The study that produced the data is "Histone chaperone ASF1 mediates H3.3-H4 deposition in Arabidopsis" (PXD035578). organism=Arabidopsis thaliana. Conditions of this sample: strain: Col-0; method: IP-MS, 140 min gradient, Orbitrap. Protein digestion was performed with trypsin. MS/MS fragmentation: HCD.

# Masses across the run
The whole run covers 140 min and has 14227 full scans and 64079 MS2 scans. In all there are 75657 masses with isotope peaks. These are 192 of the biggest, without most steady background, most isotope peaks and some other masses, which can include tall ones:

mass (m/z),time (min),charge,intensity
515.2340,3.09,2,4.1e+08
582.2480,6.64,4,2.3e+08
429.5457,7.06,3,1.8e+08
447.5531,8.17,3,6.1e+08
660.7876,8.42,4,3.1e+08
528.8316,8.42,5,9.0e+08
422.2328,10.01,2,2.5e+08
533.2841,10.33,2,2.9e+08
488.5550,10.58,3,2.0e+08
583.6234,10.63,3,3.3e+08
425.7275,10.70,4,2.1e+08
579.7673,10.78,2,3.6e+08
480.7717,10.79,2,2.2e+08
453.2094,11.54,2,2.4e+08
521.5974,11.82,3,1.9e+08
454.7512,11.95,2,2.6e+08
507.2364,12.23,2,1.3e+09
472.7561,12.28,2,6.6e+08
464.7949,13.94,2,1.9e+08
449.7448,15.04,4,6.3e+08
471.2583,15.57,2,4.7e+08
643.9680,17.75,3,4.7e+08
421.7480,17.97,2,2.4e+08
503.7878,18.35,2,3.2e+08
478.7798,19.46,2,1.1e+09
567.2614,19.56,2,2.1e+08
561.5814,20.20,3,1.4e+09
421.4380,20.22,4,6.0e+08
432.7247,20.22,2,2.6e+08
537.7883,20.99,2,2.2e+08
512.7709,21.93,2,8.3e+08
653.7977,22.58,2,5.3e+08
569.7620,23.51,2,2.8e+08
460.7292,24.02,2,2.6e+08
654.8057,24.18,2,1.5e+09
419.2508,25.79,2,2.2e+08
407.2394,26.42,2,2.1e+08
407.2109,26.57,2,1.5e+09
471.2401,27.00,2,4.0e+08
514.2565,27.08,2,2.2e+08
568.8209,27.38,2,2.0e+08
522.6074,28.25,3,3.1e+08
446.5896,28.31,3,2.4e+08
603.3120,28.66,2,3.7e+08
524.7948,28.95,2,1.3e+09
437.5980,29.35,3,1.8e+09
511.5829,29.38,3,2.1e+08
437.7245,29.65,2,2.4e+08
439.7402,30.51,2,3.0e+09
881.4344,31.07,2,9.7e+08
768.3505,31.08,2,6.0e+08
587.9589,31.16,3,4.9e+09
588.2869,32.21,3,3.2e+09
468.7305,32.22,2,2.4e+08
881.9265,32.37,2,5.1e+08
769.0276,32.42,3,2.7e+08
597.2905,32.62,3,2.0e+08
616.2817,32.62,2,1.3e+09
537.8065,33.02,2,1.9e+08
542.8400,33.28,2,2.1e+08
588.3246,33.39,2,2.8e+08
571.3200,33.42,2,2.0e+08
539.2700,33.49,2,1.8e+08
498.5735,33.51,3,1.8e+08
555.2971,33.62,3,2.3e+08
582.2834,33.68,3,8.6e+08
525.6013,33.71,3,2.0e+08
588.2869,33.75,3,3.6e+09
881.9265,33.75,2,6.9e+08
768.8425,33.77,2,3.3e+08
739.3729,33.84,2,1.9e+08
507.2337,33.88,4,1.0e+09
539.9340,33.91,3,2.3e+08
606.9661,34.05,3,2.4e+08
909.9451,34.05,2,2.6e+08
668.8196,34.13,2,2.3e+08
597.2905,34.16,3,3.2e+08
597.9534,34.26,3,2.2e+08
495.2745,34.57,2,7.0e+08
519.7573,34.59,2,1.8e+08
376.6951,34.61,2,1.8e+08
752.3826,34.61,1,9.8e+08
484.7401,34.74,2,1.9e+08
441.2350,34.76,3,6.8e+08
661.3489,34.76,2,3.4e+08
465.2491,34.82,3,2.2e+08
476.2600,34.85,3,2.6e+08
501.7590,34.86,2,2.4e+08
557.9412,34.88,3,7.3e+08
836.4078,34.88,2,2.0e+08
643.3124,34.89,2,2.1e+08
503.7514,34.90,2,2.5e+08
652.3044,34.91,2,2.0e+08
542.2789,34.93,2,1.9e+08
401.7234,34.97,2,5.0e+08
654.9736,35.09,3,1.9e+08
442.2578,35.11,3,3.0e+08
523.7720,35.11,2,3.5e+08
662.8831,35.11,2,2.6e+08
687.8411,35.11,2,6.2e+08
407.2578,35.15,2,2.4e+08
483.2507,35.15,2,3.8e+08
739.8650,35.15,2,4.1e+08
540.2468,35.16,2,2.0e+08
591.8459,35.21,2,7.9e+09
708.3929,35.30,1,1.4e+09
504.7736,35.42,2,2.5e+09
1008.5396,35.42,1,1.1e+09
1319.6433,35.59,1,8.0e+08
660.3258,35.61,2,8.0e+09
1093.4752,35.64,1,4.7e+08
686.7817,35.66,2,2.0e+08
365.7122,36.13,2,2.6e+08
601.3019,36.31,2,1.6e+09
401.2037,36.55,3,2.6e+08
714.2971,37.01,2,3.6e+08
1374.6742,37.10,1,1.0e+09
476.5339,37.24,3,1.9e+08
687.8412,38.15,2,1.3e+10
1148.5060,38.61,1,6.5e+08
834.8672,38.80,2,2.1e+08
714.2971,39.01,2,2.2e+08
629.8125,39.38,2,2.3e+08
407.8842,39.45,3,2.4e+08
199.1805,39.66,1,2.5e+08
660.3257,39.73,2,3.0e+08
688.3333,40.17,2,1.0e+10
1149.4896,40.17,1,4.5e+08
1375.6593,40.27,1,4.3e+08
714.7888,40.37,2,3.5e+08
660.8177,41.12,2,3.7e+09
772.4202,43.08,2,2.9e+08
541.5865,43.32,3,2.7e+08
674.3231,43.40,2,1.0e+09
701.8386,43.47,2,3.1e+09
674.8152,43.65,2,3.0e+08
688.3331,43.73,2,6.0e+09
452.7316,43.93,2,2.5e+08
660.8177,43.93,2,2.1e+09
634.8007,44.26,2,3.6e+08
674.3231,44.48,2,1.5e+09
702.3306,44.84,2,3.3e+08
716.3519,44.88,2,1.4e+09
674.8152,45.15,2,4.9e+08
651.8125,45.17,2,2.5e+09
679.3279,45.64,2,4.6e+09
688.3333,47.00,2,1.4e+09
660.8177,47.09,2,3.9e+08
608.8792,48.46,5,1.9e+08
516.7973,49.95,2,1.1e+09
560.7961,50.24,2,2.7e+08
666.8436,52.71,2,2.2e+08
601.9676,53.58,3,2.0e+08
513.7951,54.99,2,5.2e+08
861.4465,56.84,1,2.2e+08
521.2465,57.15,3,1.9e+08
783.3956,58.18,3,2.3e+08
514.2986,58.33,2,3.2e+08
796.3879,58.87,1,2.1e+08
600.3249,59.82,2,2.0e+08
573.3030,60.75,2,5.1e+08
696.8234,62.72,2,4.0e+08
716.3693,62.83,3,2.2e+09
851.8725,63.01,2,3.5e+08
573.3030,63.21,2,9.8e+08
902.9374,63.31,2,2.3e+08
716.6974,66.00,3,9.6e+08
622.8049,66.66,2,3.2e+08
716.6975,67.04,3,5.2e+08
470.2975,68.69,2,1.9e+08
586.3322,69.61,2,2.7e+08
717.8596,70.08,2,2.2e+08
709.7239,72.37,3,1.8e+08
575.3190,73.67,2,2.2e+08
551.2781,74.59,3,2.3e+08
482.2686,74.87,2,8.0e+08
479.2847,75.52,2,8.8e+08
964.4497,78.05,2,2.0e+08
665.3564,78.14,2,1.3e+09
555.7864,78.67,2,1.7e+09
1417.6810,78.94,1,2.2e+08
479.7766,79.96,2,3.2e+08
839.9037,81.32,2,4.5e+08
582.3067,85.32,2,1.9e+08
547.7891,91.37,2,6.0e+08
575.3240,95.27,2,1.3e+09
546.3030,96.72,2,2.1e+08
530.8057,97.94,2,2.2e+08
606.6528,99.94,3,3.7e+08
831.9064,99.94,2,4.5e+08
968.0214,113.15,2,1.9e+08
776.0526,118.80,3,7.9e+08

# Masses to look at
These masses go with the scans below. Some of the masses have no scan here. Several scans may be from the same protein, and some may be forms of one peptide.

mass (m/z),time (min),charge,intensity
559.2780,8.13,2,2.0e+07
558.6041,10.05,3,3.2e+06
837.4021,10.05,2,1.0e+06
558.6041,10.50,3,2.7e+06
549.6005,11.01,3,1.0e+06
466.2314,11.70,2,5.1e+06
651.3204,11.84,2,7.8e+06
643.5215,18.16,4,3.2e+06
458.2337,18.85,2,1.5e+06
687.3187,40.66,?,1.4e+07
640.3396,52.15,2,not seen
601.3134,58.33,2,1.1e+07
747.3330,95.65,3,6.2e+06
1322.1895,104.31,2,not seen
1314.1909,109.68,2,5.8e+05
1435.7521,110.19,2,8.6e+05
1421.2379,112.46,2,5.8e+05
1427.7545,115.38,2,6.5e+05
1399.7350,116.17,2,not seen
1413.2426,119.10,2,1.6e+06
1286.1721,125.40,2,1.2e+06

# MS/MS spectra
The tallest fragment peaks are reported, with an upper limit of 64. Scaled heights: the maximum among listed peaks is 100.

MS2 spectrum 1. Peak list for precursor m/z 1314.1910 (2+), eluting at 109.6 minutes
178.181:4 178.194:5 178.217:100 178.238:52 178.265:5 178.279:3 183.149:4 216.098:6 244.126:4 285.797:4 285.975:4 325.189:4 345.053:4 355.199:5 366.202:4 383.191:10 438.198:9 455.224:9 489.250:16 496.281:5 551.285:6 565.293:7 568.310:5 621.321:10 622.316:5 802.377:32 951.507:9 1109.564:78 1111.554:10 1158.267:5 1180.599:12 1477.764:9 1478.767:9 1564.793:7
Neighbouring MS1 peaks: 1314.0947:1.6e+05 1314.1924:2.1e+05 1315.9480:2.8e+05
Identified fragments:
| m/z | ion |
|---|---|
| 1109.564 | y10 |
| 802.377 | y7 |
| 489.250 | y4 |
| 1180.599 | y11 |
| 383.191 | PVAD internal |
| 621.321 | PPIPSE internal |
| 438.198 | b5-17 |
| 1478.767 | y14 13C |
| 1477.764 | y14 |
| 455.224 | b5 |
| 1564.793 | y15 |
| 551.285 | b6-17 |
| 216.098 | TN internal |
| 568.310 | b6 |
| 244.126 | b3 |
| 325.189 | NPI internal |
Best candidate: AATNPIPVADISPTVAPPIPSEPMNK
Match probability: 90%
Could also be: none found
Protein: AT3g56130/F18O21_90 (BLP3, Q93W03)

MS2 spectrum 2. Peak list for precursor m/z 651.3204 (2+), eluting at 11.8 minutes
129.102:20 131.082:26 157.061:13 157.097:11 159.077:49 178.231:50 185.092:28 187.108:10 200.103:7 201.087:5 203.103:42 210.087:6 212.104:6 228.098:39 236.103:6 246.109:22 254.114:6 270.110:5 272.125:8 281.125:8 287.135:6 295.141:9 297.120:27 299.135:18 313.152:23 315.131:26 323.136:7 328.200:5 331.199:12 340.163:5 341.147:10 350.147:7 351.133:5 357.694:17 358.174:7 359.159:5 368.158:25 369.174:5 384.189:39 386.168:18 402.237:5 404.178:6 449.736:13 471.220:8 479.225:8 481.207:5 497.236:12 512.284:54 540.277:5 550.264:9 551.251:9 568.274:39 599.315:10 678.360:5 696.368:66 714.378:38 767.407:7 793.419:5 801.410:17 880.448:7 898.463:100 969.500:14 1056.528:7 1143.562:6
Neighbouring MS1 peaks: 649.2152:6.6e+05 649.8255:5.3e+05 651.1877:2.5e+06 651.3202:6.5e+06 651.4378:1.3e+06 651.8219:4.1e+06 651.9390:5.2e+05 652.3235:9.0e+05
Identified fragments:
| m/z | ion |
|---|---|
| 898.463 | y9 |
| 696.368 | y7-18 |
| 512.284 | y5-18 |
| 159.077 | b2 |
| 203.103 | y2 |
| 228.098 | b3-18 |
| 568.274 | PSPSQA internal |
| 384.189 | PSQA internal |
| 714.378 | y7 |
| 185.092 | y2-18 |
| 315.131 | b4-18 |
| 131.082 | a2 |
| 313.152 | PSQ internal |
| 246.109 | b3 |
| 386.168 | b5-18 |
| 801.410 | y8 |
| 357.694 | y7(2+) |
| 969.500 | y10 |
| 449.736 | y9(2+) |
| 331.199 | y3 |
| 497.236 | PSPSQ internal |
| 599.315 | y6-18 |
| 295.141 | PSQ-18 internal |
| 272.125 | SPS internal |
| 880.448 | y9-18 |
| 200.103 | QA internal |
| 1056.528 | y11 |
| 404.178 | b5 |
| 287.135 | SQA internal |
| 1143.562 | y12 |
| 254.114 | SPS-18 internal |
| 402.237 | y4 |
| 328.200 | QAK internal |
| 369.174 | PSPS internal |
Best candidate: SASSAPSPSQAKPS
Match probability: 99%
Could also be: none found
Protein: AT3g56130/F18O21_90 (BLP3, Q93W03)

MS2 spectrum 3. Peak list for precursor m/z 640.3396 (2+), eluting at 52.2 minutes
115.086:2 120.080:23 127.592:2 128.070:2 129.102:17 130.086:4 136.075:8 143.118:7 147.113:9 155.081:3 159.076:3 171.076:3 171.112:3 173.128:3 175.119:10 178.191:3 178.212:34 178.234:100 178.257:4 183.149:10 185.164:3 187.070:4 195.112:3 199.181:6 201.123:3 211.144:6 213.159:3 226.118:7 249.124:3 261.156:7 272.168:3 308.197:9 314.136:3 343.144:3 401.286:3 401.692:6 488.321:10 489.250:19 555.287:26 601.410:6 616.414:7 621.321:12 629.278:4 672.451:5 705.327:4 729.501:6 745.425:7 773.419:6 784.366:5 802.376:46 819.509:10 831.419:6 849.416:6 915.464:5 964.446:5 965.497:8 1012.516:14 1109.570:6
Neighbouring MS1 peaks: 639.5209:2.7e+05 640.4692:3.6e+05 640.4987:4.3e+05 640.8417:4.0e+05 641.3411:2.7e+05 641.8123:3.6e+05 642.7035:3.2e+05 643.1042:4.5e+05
Relative to scan 1, the neutral mass is about 1347.70 Da lighter. Recurring here: scan 1's y4, y7 and y10.
Identified fragments:
| m/z | ion |
|---|---|
| 802.376 | y7 |
| 555.287 | y10(2+) |
| 489.250 | y4 |
| 129.102 | y1-18 |
| 1012.516 | y9 |
| 621.321 | PPIPSE internal |
| 147.113 | y1 |
| 308.197 | PPI internal |
| 261.156 | y2 |
| 143.118 | a2 |
| 773.419 | b8-18 |
| 401.692 | y7(2+) |
| 1109.570 | y10 |
| 784.366 | y7-18 |
| 915.464 | y8 |
| 130.086 | y1-17 |
| 705.327 | y6 |
| 314.136 | PSE internal |
| 343.144 | PMN internal |
| 171.112 | b2 |
Best candidate: VAPPIPSEPMNK
Match probability: 99%
Could also be: none found
Protein: AT3g56130/F18O21_90 (BLP3, Q93W03)

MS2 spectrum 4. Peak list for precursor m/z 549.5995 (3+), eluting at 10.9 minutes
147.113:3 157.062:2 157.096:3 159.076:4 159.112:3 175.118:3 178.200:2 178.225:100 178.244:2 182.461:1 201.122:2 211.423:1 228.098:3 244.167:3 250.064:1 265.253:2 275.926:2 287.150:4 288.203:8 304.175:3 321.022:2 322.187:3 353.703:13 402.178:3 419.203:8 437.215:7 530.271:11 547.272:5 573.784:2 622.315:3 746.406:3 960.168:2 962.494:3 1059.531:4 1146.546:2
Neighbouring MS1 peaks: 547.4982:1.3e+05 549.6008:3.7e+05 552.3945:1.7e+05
Compared with scan 2, the neutral mass is about 345.15 Da heavier. The peaks in common include scan 2's b2. Shifted by that mass, divided by the ion's charge: scan 2's y7 to 1059.531 (y10 here), y7(2+) to 530.271 (y10(2+) here), y9(2+) to 622.315 (y12(2+) here).
Identified fragments:
| m/z | ion |
|---|---|
| 530.271 | y10(2+) |
| 547.272 | y5 |
| 1059.531 | y10 |
| 159.076 | b2 |
| 622.315 | y12(2+) |
| 147.113 | y1 |
| 228.098 | b3-18 |
| 746.406 | y7 |
| 573.784 | y11(2+) |
Best candidate: SASSAPSPSQ(deam)AKPSSEK
Match probability: 95%
Could also be: none found
Protein: AT3g56130/F18O21_90 (BLP3, Q93W03)

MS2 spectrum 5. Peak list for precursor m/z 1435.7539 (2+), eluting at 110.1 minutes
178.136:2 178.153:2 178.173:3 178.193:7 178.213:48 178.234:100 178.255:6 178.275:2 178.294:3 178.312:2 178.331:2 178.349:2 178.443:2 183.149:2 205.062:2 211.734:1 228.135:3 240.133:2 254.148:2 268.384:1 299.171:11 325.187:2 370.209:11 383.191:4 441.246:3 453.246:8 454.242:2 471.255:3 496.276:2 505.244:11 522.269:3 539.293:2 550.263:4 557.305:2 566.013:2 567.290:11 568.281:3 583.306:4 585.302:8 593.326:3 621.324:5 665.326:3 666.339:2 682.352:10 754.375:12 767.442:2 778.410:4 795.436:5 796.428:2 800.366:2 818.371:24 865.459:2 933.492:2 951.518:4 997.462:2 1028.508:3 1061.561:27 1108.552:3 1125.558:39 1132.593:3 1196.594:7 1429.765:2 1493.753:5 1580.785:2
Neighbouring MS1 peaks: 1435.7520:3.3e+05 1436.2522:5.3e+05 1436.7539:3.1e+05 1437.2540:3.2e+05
Identified fragments:
| m/z | ion |
|---|---|
| 1125.558 | y10 |
| 1061.561 | y10-64 |
| 818.371 | y7 |
| 754.375 | y7-64 |
| 370.209 | b4 |
| 567.290 | b6-18 |
| 505.244 | y4 |
| 299.171 | b3 |
| 682.352 | b7 |
| 453.246 | b5-18 |
| 585.302 | b6 |
| 1196.594 | y11 |
| 621.324 | PPIPSE internal |
| 795.436 | b8 |
| 1493.753 | y14 |
| 778.410 | b8-17 |
| 383.191 | PVAD internal |
| 583.306 | PVADIS internal |
| 441.246 | y4-64 |
| 1132.593 | y11-64 |
| 228.135 | b2 |
| 593.326 | PIPVAD internal |
| 1028.508 | y9 |
| 471.255 | b5 |
| 665.326 | b7-17 |
| 1429.765 | y14-64 |
| 1580.785 | y15 |
| 767.442 | a8 |
| 325.187 | NPI internal |
| 496.276 | PVADI internal |
| 800.366 | y7-18 |
| 557.305 | a6 |
Best candidate: (cam)-IGAATNPIPVADISPTVAPPIPSEPM(ox)NK
Match probability: 75%
Could also be: none found
Protein: AT3g56130/F18O21_90 (BLP3, Q93W03), if the peptide is right

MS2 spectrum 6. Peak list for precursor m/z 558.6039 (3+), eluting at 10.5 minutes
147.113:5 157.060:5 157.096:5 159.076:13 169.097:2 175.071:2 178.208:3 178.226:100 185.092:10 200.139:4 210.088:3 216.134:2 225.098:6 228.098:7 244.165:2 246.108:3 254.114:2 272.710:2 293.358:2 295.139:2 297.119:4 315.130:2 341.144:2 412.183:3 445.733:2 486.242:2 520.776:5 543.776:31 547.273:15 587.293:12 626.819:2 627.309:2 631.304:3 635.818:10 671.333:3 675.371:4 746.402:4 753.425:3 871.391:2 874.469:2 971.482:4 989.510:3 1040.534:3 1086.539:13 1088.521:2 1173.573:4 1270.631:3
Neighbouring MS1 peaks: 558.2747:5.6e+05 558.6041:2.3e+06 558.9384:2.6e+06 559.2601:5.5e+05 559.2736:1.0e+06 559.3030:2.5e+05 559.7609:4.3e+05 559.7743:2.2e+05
Compared with scan 4, the neutral mass is about 27.01 Da heavier. The peaks in common include that scan's b2, y1, y5 and y7. Shifted by that mass, divided by the ion's charge: scan 4's y10 to 1086.539, y10(2+) to 543.776, y11(2+) to 587.293, y12(2+) to 635.818.
Identified fragments:
| m/z | ion |
|---|---|
| 543.776 | y10(2+) |
| 547.273 | y5 |
| 1086.539 | y10 |
| 159.076 | b2 |
| 587.293 | y11(2+) |
| 635.818 | y12(2+) |
| 185.092 | PS internal |
| 228.098 | b3-18 |
| 157.060 | SS-18 internal |
| 157.096 | PS-28 internal |
| 147.113 | y1 |
| 1173.573 | y11 |
| 200.139 | AK internal |
| 971.482 | y9-18 |
| 675.371 | y6 |
| 746.402 | y7 |
| 671.333 | y13(2+) |
| 412.183 | PS(fo)QA internal |
| 1270.631 | y12 |
| 246.108 | b3 |
| 874.469 | y8 |
| 341.144 | PS(fo)Q internal |
| 315.130 | b4-18 |
| 627.309 | y12-17(2+) |
| 175.071 | SS internal |
| 626.819 | y12-18(2+) |
| 486.242 | y9-18(2+) |
| 169.097 | AP internal |
Best candidate: SASSAPSPS(fo)QAKPSSEK
Match probability: 90%
Could also be: none found
Protein: AT3g56130/F18O21_90 (BLP3, Q93W03)

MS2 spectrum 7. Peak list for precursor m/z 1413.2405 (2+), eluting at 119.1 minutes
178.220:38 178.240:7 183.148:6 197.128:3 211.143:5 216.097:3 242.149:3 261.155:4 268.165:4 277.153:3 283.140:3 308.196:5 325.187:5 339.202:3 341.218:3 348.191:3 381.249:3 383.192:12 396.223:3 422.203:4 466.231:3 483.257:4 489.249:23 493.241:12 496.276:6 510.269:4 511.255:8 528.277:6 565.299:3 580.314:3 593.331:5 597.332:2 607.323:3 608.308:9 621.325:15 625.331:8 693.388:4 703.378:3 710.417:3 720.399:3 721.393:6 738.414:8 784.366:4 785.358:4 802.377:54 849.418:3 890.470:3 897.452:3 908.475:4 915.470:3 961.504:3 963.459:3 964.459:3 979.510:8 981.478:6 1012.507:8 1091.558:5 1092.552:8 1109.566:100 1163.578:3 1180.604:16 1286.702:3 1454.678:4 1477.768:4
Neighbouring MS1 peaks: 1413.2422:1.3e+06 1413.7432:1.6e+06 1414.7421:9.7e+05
Identified fragments:
| m/z | ion |
|---|---|
| 1109.566 | y10 |
| 802.377 | y7 |
| 489.249 | y4 |
| 1180.604 | y11 |
| 621.325 | PPIPSE internal |
| 383.192 | PVAD internal |
| 608.308 | b7-17 |
| 1012.507 | y9 |
| 625.331 | b7 |
| 511.255 | b6-17 |
| 738.414 | b8 |
| 528.277 | b6 |
| 496.276 | PVADI internal |
| 721.393 | b8-17 |
| 183.148 | PI-28 internal |
| 1091.558 | y10-18 |
| 325.187 | NPI internal |
| 211.143 | PI internal |
| 308.196 | PIP internal |
| 593.331 | PIPVAD internal |
| 510.269 | b6-18 |
| 1477.768 | y14 |
| 268.165 | PVA internal |
| 261.155 | y2 |
| 784.366 | y7-18 |
| 897.452 | y8-18 |
| 720.399 | b8-18 |
| 216.097 | TN internal |
| 607.323 | b7-18 |
| 381.249 | IPVA internal |
| 197.128 | PV internal |
| 242.149 | b3 |
| 396.223 | b5-18 |
| 1163.578 | y11-17 |
| 710.417 | a8 |
| 597.332 | a7 |
Best candidate: IGAATNPIPVADIS(fo)PTVAPPIPSEPMNK
Match probability: 35%
Could also be: none found
Protein: AT3g56130/F18O21_90 (BLP3, Q93W03), if the peptide is right

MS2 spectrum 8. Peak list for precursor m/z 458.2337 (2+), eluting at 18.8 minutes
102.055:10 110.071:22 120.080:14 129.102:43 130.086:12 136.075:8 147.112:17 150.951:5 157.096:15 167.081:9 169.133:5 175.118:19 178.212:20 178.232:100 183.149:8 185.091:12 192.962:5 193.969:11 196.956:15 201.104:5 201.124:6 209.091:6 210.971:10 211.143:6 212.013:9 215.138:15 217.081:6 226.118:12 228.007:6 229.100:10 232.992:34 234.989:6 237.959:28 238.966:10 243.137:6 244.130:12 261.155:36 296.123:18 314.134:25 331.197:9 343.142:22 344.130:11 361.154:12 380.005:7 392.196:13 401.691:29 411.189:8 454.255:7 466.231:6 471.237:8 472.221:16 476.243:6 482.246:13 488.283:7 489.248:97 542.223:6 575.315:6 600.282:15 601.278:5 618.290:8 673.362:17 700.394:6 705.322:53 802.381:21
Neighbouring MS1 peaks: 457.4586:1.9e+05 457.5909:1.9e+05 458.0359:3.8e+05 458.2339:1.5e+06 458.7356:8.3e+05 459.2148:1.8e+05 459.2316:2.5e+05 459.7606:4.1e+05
Compared with scan 3, the neutral mass is about 364.21 Da lighter. Shared peaks include scan 3's y1, y2, y4, y6, y7 and y7(2+).
Identified fragments:
| m/z | ion |
|---|---|
| 489.248 | y4 |
| 705.322 | y6 |
| 129.102 | y1-18 |
| 261.155 | y2 |
| 401.691 | y7(2+) |
| 314.134 | PSE internal |
| 343.142 | PMN internal |
| 802.381 | y7 |
| 296.123 | PSE-18 internal |
| 147.112 | y1 |
| 472.221 | y4-17 |
| 600.282 | y5-18 |
| 392.196 | y3 |
| 244.130 | y2-17 |
| 130.086 | y1-17 |
| 102.055 | Imm-E |
| 183.149 | a2 |
| 618.290 | y5 |
| 411.189 | PSEP internal |
| 471.237 | y4-18 |
| 211.143 | b2 |
| 542.223 | PSEPM internal |
Best candidate: IPSEPMNK
Match probability: 99%
Could also be: none found
Protein: AT3g56130/F18O21_90 (BLP3, Q93W03)

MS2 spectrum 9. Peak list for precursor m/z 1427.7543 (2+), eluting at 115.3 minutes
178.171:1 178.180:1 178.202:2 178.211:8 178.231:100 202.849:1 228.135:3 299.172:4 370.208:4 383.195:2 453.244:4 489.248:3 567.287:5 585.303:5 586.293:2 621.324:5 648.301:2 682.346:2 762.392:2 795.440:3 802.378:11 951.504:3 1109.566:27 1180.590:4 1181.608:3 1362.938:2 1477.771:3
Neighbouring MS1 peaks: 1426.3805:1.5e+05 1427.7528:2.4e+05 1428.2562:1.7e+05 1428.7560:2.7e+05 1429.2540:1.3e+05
Identified fragments:
| m/z | ion |
|---|---|
| 1109.566 | y10 |
| 802.378 | y7 |
| 567.287 | b6-18 |
| 585.303 | b6 |
| 621.324 | PPIPSE internal |
| 370.208 | b4 |
| 1180.590 | y11 |
| 299.172 | b3 |
| 453.244 | b5-18 |
| 489.248 | y4 |
| 795.440 | b8 |
| 1477.771 | y14 |
| 228.135 | b2 |
| 383.195 | PVAD internal |
| 682.346 | b7 |
Best candidate: (cam)-IGAATNPIPVADISPTVAPPIPSEPMNK
Match probability: 40%
Could also be: none found
Protein: AT3g56130/F18O21_90 (BLP3, Q93W03), if the peptide is right

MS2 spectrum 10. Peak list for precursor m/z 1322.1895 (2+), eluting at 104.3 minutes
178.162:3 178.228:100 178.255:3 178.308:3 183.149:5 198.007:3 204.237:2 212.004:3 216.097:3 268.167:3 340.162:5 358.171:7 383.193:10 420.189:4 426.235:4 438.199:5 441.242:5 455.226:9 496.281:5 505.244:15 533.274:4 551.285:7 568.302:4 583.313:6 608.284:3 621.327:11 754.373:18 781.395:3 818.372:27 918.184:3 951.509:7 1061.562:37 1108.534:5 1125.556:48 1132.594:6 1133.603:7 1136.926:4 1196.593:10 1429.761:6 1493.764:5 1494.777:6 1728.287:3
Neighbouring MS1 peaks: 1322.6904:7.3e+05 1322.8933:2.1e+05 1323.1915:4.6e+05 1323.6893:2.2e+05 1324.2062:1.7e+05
Compared with scan 1, this peptide measures about 16.00 Da heavier. Recurring here: that scan's b5 and b6. Shifted by that mass: that scan's y4 to 505.244, y7 to 818.372, y10 to 1125.556, y11 to 1196.593, y14 to 1493.764.
Identified fragments:
| m/z | ion |
|---|---|
| 1125.556 | y10 |
| 1061.562 | y10-64 |
| 818.372 | y7 |
| 754.373 | y7-64 |
| 505.244 | y4 |
| 621.327 | PPIPSE internal |
| 1196.593 | y11 |
| 383.193 | PVAD internal |
| 455.226 | b5 |
| 1133.603 | b12-18 13C |
| 358.171 | b4 |
| 551.285 | b6-17 |
| 1429.761 | b15-18 |
| 1494.777 | y14 13C |
| 1132.594 | b12-18 |
| 340.162 | b4-18 |
| 1493.764 | y14 |
| 1108.534 | y10-17 |
| 438.199 | b5-17 |
| 441.242 | y4-64 |
| 568.302 | b6 |
| 426.235 | TNPI internal |
| 268.167 | PVA internal |
Best candidate: AATNPIPVADISPTVAPPIPSEPM(ox)NK
Match probability: 90%
Could also be: none found
Protein: AT3g56130/F18O21_90 (BLP3, Q93W03)

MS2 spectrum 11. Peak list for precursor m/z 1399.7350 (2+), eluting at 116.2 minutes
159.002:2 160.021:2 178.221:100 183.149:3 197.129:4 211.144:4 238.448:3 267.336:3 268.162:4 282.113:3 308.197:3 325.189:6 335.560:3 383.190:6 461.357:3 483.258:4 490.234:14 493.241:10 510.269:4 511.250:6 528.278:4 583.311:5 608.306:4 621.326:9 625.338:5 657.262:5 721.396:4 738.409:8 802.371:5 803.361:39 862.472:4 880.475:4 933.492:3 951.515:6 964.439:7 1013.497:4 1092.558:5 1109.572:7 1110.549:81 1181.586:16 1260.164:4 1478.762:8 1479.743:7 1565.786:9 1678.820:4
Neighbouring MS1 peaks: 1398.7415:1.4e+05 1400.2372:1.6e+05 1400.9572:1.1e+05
Identified fragments:
| m/z | ion |
|---|---|
| 1110.549 | y10 |
| 803.361 | y7 |
| 1181.586 | y11 |
| 490.234 | y4 |
| 621.326 | PPIPSE internal |
| 1565.786 | y15 |
| 1478.762 | y14 |
| 738.409 | b8 |
| 383.190 | PVAD internal |
| 325.189 | NPI internal |
| 511.250 | b6-17 |
| 625.338 | b7 |
| 583.311 | PVADIS internal |
| 1013.497 | y9 |
| 608.306 | b7-17 |
| 528.278 | b6 |
| 211.144 | PI internal |
| 510.269 | b6-18 |
| 197.129 | PV internal |
| 308.197 | PIP internal |
| 183.149 | PI-28 internal |
Best candidate: IGAATNPIPVADISPTVAPPIPSEPMN(deam)K
Match probability: 55%
Could also be: none found
Protein: AT3g56130/F18O21_90 (BLP3, Q93W03), if the peptide is right

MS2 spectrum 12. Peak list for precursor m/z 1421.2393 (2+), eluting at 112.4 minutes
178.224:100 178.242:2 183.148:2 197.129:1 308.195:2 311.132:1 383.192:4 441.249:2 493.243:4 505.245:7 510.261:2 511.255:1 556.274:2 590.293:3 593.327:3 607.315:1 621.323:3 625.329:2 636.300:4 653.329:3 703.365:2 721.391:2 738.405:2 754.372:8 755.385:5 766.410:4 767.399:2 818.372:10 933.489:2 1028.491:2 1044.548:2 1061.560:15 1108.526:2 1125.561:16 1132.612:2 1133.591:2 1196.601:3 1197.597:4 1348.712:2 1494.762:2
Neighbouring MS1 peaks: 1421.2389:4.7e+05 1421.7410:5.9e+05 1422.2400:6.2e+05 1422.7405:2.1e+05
Identified fragments:
| m/z | ion |
|---|---|
| 1125.561 | y10 |
| 1061.560 | y10-64 |
| 818.372 | y7 |
| 754.372 | y7-64 |
| 505.245 | y4 |
| 766.410 | b8 |
| 636.300 | b7-17 |
| 383.192 | PVAD internal |
| 621.323 | PPIPSE internal |
| 653.329 | b7 |
| 1196.601 | y11 |
| 593.327 | PIPVAD internal |
| 308.195 | PIP internal |
| 556.274 | b6 |
| 1108.526 | y10-17 |
| 625.329 | a7 |
| 441.249 | y4-64 |
| 1348.712 | b14 |
Best candidate: (fo)-IGAATNPIPVADISPTVAPPIPSEPM(ox)NK
Match probability: 20%
Could also be: IGAATNPIPVADIS(fo)PTVAPPIPSEPM(ox)NK (10%); IGAAT(fo)NPIPVADISPTVAPPIPSEPM(ox)NK (5%)
Protein: AT3g56130/F18O21_90 (BLP3, Q93W03), if the peptide is right

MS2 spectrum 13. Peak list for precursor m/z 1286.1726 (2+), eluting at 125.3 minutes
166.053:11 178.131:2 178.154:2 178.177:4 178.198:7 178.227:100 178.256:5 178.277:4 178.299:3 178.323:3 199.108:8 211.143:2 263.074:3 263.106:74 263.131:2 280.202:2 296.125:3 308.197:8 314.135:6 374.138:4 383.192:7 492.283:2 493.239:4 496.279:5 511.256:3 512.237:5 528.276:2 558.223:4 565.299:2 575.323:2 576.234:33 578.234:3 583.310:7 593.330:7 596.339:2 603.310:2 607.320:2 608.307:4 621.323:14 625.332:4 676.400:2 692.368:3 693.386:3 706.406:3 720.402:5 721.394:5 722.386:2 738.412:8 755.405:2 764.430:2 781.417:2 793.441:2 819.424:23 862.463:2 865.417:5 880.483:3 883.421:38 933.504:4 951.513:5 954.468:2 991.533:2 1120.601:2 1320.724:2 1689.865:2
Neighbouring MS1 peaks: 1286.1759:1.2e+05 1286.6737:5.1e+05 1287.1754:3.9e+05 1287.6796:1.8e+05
Identified fragments:
| m/z | ion |
|---|---|
| 263.106 | y2 |
| 883.421 | y8 |
| 576.234 | y5 |
| 819.424 | y8-64 |
| 621.323 | PPIPSE internal |
| 166.053 | y1 |
| 199.108 | y2-64 |
| 738.412 | b8 |
| 308.197 | PIP internal |
| 583.310 | PVADIS internal |
| 593.330 | PIPVAD internal |
| 383.192 | PVAD internal |
| 314.135 | PSE internal |
| 496.279 | PVADI internal |
| 720.402 | b8-18 |
| 721.394 | b8-17 |
| 512.237 | y5-64 |
| 865.417 | y8-18 |
| 608.307 | b7-17 |
| 625.332 | b7 |
| 374.138 | y3-18 |
| 558.223 | y5-18 |
| 296.125 | PSE-18 internal |
| 511.256 | b6-17 |
| 1120.601 | b12 |
| 1320.724 | b14 |
| 492.283 | PPIPS internal |
| 528.276 | b6 |
| 954.468 | y9 |
| 211.143 | PI internal |
| 607.320 | b7-18 |
Best candidate: IGAATNPIPVADISPTVAPPIPSEPM(ox)
Match probability: 85%
Could also be: none found
Protein: AT3g56130/F18O21_90 (BLP3, Q93W03)

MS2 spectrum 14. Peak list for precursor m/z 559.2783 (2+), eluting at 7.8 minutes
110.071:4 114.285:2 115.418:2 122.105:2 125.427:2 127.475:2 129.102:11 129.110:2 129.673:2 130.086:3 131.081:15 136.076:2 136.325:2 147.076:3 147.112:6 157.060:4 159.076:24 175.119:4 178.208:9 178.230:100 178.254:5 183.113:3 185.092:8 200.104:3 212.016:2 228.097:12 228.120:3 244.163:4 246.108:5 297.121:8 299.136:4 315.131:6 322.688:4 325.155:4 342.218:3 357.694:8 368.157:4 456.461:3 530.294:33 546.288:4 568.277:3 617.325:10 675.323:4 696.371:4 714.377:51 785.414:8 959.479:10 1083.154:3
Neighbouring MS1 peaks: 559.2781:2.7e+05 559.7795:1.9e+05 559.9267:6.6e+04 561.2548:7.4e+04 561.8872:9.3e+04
Against scan 2, this peptide measures about 184.08 Da lighter. The peaks in common include that scan's b2 and b3. Moved by the same mass, divided by the ion's charge: scan 2's y3 to 147.112 (y1 here), y7 to 530.294 (y5 here), y8 to 617.325 (y6 here), y9 to 714.377 (y7 here), y9(2+) to 357.694 (y7(2+) here).
Identified fragments:
| m/z | ion |
|---|---|
| 714.377 | y7 |
| 530.294 | y5 |
| 159.076 | b2 |
| 131.081 | a2 |
| 228.097 | b3-18 |
| 129.102 | y1-18 |
| 617.325 | y6 |
| 959.479 | y10 |
| 357.694 | y7(2+) |
| 785.414 | y8 |
| 185.092 | PS internal |
| 315.131 | b4-18 |
| 147.112 | y1 |
| 246.108 | b3 |
| 696.371 | y7-18 |
| 130.086 | y1-17 |
| 200.104 | QA internal |
Best candidate: SASSAPSPSQAK
Match probability: 99%
Could also be: none found
Protein: AT3g56130/F18O21_90 (BLP3, Q93W03)

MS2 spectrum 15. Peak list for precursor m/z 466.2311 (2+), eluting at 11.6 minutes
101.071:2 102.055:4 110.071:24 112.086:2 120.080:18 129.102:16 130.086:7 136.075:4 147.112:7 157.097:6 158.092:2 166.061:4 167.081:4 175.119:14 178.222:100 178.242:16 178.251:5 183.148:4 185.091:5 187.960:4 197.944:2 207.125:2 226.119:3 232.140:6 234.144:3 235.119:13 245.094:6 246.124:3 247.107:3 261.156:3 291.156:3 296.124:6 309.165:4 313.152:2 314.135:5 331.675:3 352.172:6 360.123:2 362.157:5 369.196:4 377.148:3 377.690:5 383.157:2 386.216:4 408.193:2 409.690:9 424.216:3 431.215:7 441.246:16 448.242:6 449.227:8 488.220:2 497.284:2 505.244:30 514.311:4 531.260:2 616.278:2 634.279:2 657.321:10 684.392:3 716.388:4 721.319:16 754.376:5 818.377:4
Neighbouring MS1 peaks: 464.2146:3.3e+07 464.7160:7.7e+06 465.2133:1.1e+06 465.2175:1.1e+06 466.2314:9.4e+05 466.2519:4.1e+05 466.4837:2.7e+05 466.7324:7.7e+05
Against scan 8, this peptide measures about 15.99 Da heavier. Shared peaks include scan 8's y1 and y2. Moved by the same mass: scan 8's y3 to 408.193, y4 to 505.244, y5 to 634.279, y6 to 721.319, y7 to 818.377.
Identified fragments:
| m/z | ion |
|---|---|
| 505.244 | y4 |
| 721.319 | y6 |
| 129.102 | y1-18 |
| 441.246 | y4-64 |
| 657.321 | y6-64 |
| 409.690 | y7(2+) |
| 147.112 | y1 |
| 130.086 | y1-17 |
| 377.690 | y7-64(2+) |
| 754.376 | y7-64 |
| 818.377 | y7 |
| 183.148 | a2 |
| 102.055 | Imm-E |
| 261.156 | y2 |
| 616.278 | y5-18 |
| 634.279 | y5 |
| 488.220 | y4-17 |
| 408.193 | y3 |
Best candidate: IPSEPM(ox)NK
Match probability: 99%
Could also be: none found
Protein: AT3g56130/F18O21_90 (BLP3, Q93W03)

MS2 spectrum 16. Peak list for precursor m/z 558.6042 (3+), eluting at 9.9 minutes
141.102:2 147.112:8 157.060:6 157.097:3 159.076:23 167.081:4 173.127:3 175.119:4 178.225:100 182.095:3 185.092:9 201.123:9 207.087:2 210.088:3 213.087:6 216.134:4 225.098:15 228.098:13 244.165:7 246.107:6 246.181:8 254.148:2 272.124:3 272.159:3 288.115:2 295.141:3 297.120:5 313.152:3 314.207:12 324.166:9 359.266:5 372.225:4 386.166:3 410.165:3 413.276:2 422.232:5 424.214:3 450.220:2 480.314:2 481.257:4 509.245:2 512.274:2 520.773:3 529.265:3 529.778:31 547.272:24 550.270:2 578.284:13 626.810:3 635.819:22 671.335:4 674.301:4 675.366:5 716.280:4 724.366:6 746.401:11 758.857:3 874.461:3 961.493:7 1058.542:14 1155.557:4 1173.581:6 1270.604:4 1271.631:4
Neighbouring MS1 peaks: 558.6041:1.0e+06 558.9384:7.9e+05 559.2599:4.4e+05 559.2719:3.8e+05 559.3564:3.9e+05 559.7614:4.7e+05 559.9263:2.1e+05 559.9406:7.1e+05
The same precursor as scan 6. A modification may sit on another residue here, which would move the fragments between the two sites. Recurring here: scan 6's y5, y6, y7, y8, y11, y12, y12(2+) and y13(2+).
Identified fragments:
| m/z | ion |
|---|---|
| 529.778 | y10(2+) |
| 547.272 | y5 |
| 159.076 | b2 |
| 635.819 | y12(2+) |
| 1058.542 | y10 |
| 578.284 | y11-18(2+) |
| 228.098 | b3-18 |
| 746.401 | y7 |
| 185.092 | PS internal |
| 147.112 | y1 |
| 961.493 | y9 |
| 246.107 | b3 |
| 1173.581 | y11 |
| 213.087 | PS(fo) internal |
| 675.366 | y6 |
| 671.335 | y13(2+) |
| 1270.604 | y12 |
| 167.081 | PS-18 internal |
| 1155.557 | y11-18 |
| 481.257 | y9(2+) |
| 626.810 | y12-18(2+) |
| 874.461 | y8 |
| 313.152 | PSQ internal |
| 520.773 | y10-18(2+) |
| 157.097 | PS-28 internal |
| 295.141 | PSQ-18 internal |
| 272.124 | PSS internal |
| 386.166 | b5-18 |
| 529.265 | y5-18 |
| 182.095 | y3(2+) |
| 450.220 | y4 |
Best candidate: SASSAPS(fo)PSQAKPSSEK
Match probability: 90%
Could also be: none found
Protein: AT3g56130/F18O21_90 (BLP3, Q93W03)

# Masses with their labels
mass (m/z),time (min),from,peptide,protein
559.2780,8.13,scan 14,SASSAPSPSQAK,BLP3
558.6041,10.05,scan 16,SASSAPS(fo)PSQAKPSSEK,BLP3
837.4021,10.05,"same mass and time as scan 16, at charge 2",SASSAPS(fo)PSQAKPSSEK,BLP3
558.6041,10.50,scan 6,SASSAPSPS(fo)QAKPSSEK,BLP3
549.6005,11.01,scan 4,SASSAPSPSQ(deam)AKPSSEK,BLP3
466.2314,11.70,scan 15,IPSEPM(ox)NK,BLP3
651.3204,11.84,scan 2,SASSAPSPSQAKPS,BLP3
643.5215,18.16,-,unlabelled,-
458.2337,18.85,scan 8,IPSEPMNK,BLP3
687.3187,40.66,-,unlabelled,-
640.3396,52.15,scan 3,VAPPIPSEPMNK,BLP3
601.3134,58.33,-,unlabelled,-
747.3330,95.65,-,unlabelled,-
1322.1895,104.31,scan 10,AATNPIPVADISPTVAPPIPSEPM(ox)NK,BLP3
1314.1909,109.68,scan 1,AATNPIPVADISPTVAPPIPSEPMNK,BLP3
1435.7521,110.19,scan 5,(cam)-IGAATNPIPVADISPTVAPPIPSEPM(ox)NK (uncertain),"BLP3, if the peptide is right"
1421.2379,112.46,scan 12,(fo)-IGAATNPIPVADISPTVAPPIPSEPM(ox)NK (only a guess),"BLP3, if the peptide is right"
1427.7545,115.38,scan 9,(cam)-IGAATNPIPVADISPTVAPPIPSEPMNK (only a guess),"BLP3, if the peptide is right"
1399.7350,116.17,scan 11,IGAATNPIPVADISPTVAPPIPSEPMN(deam)K (uncertain),"BLP3, if the peptide is right"
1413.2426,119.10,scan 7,IGAATNPIPVADIS(fo)PTVAPPIPSEPMNK (only a guess),"BLP3, if the peptide is right"
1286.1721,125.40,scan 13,IGAATNPIPVADISPTVAPPIPSEPM(ox),BLP3

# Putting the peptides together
- Scans 1, 2, 3, 4, 6, 8, 10, 13, 14, 15 and 16: 7 peptides of AT3g56130/F18O21_90 (BLP3, Q93W03). These scans cover residues 123-167 of its 281 residues. Scans 5, 7, 9, 11 and 12 may belong here too.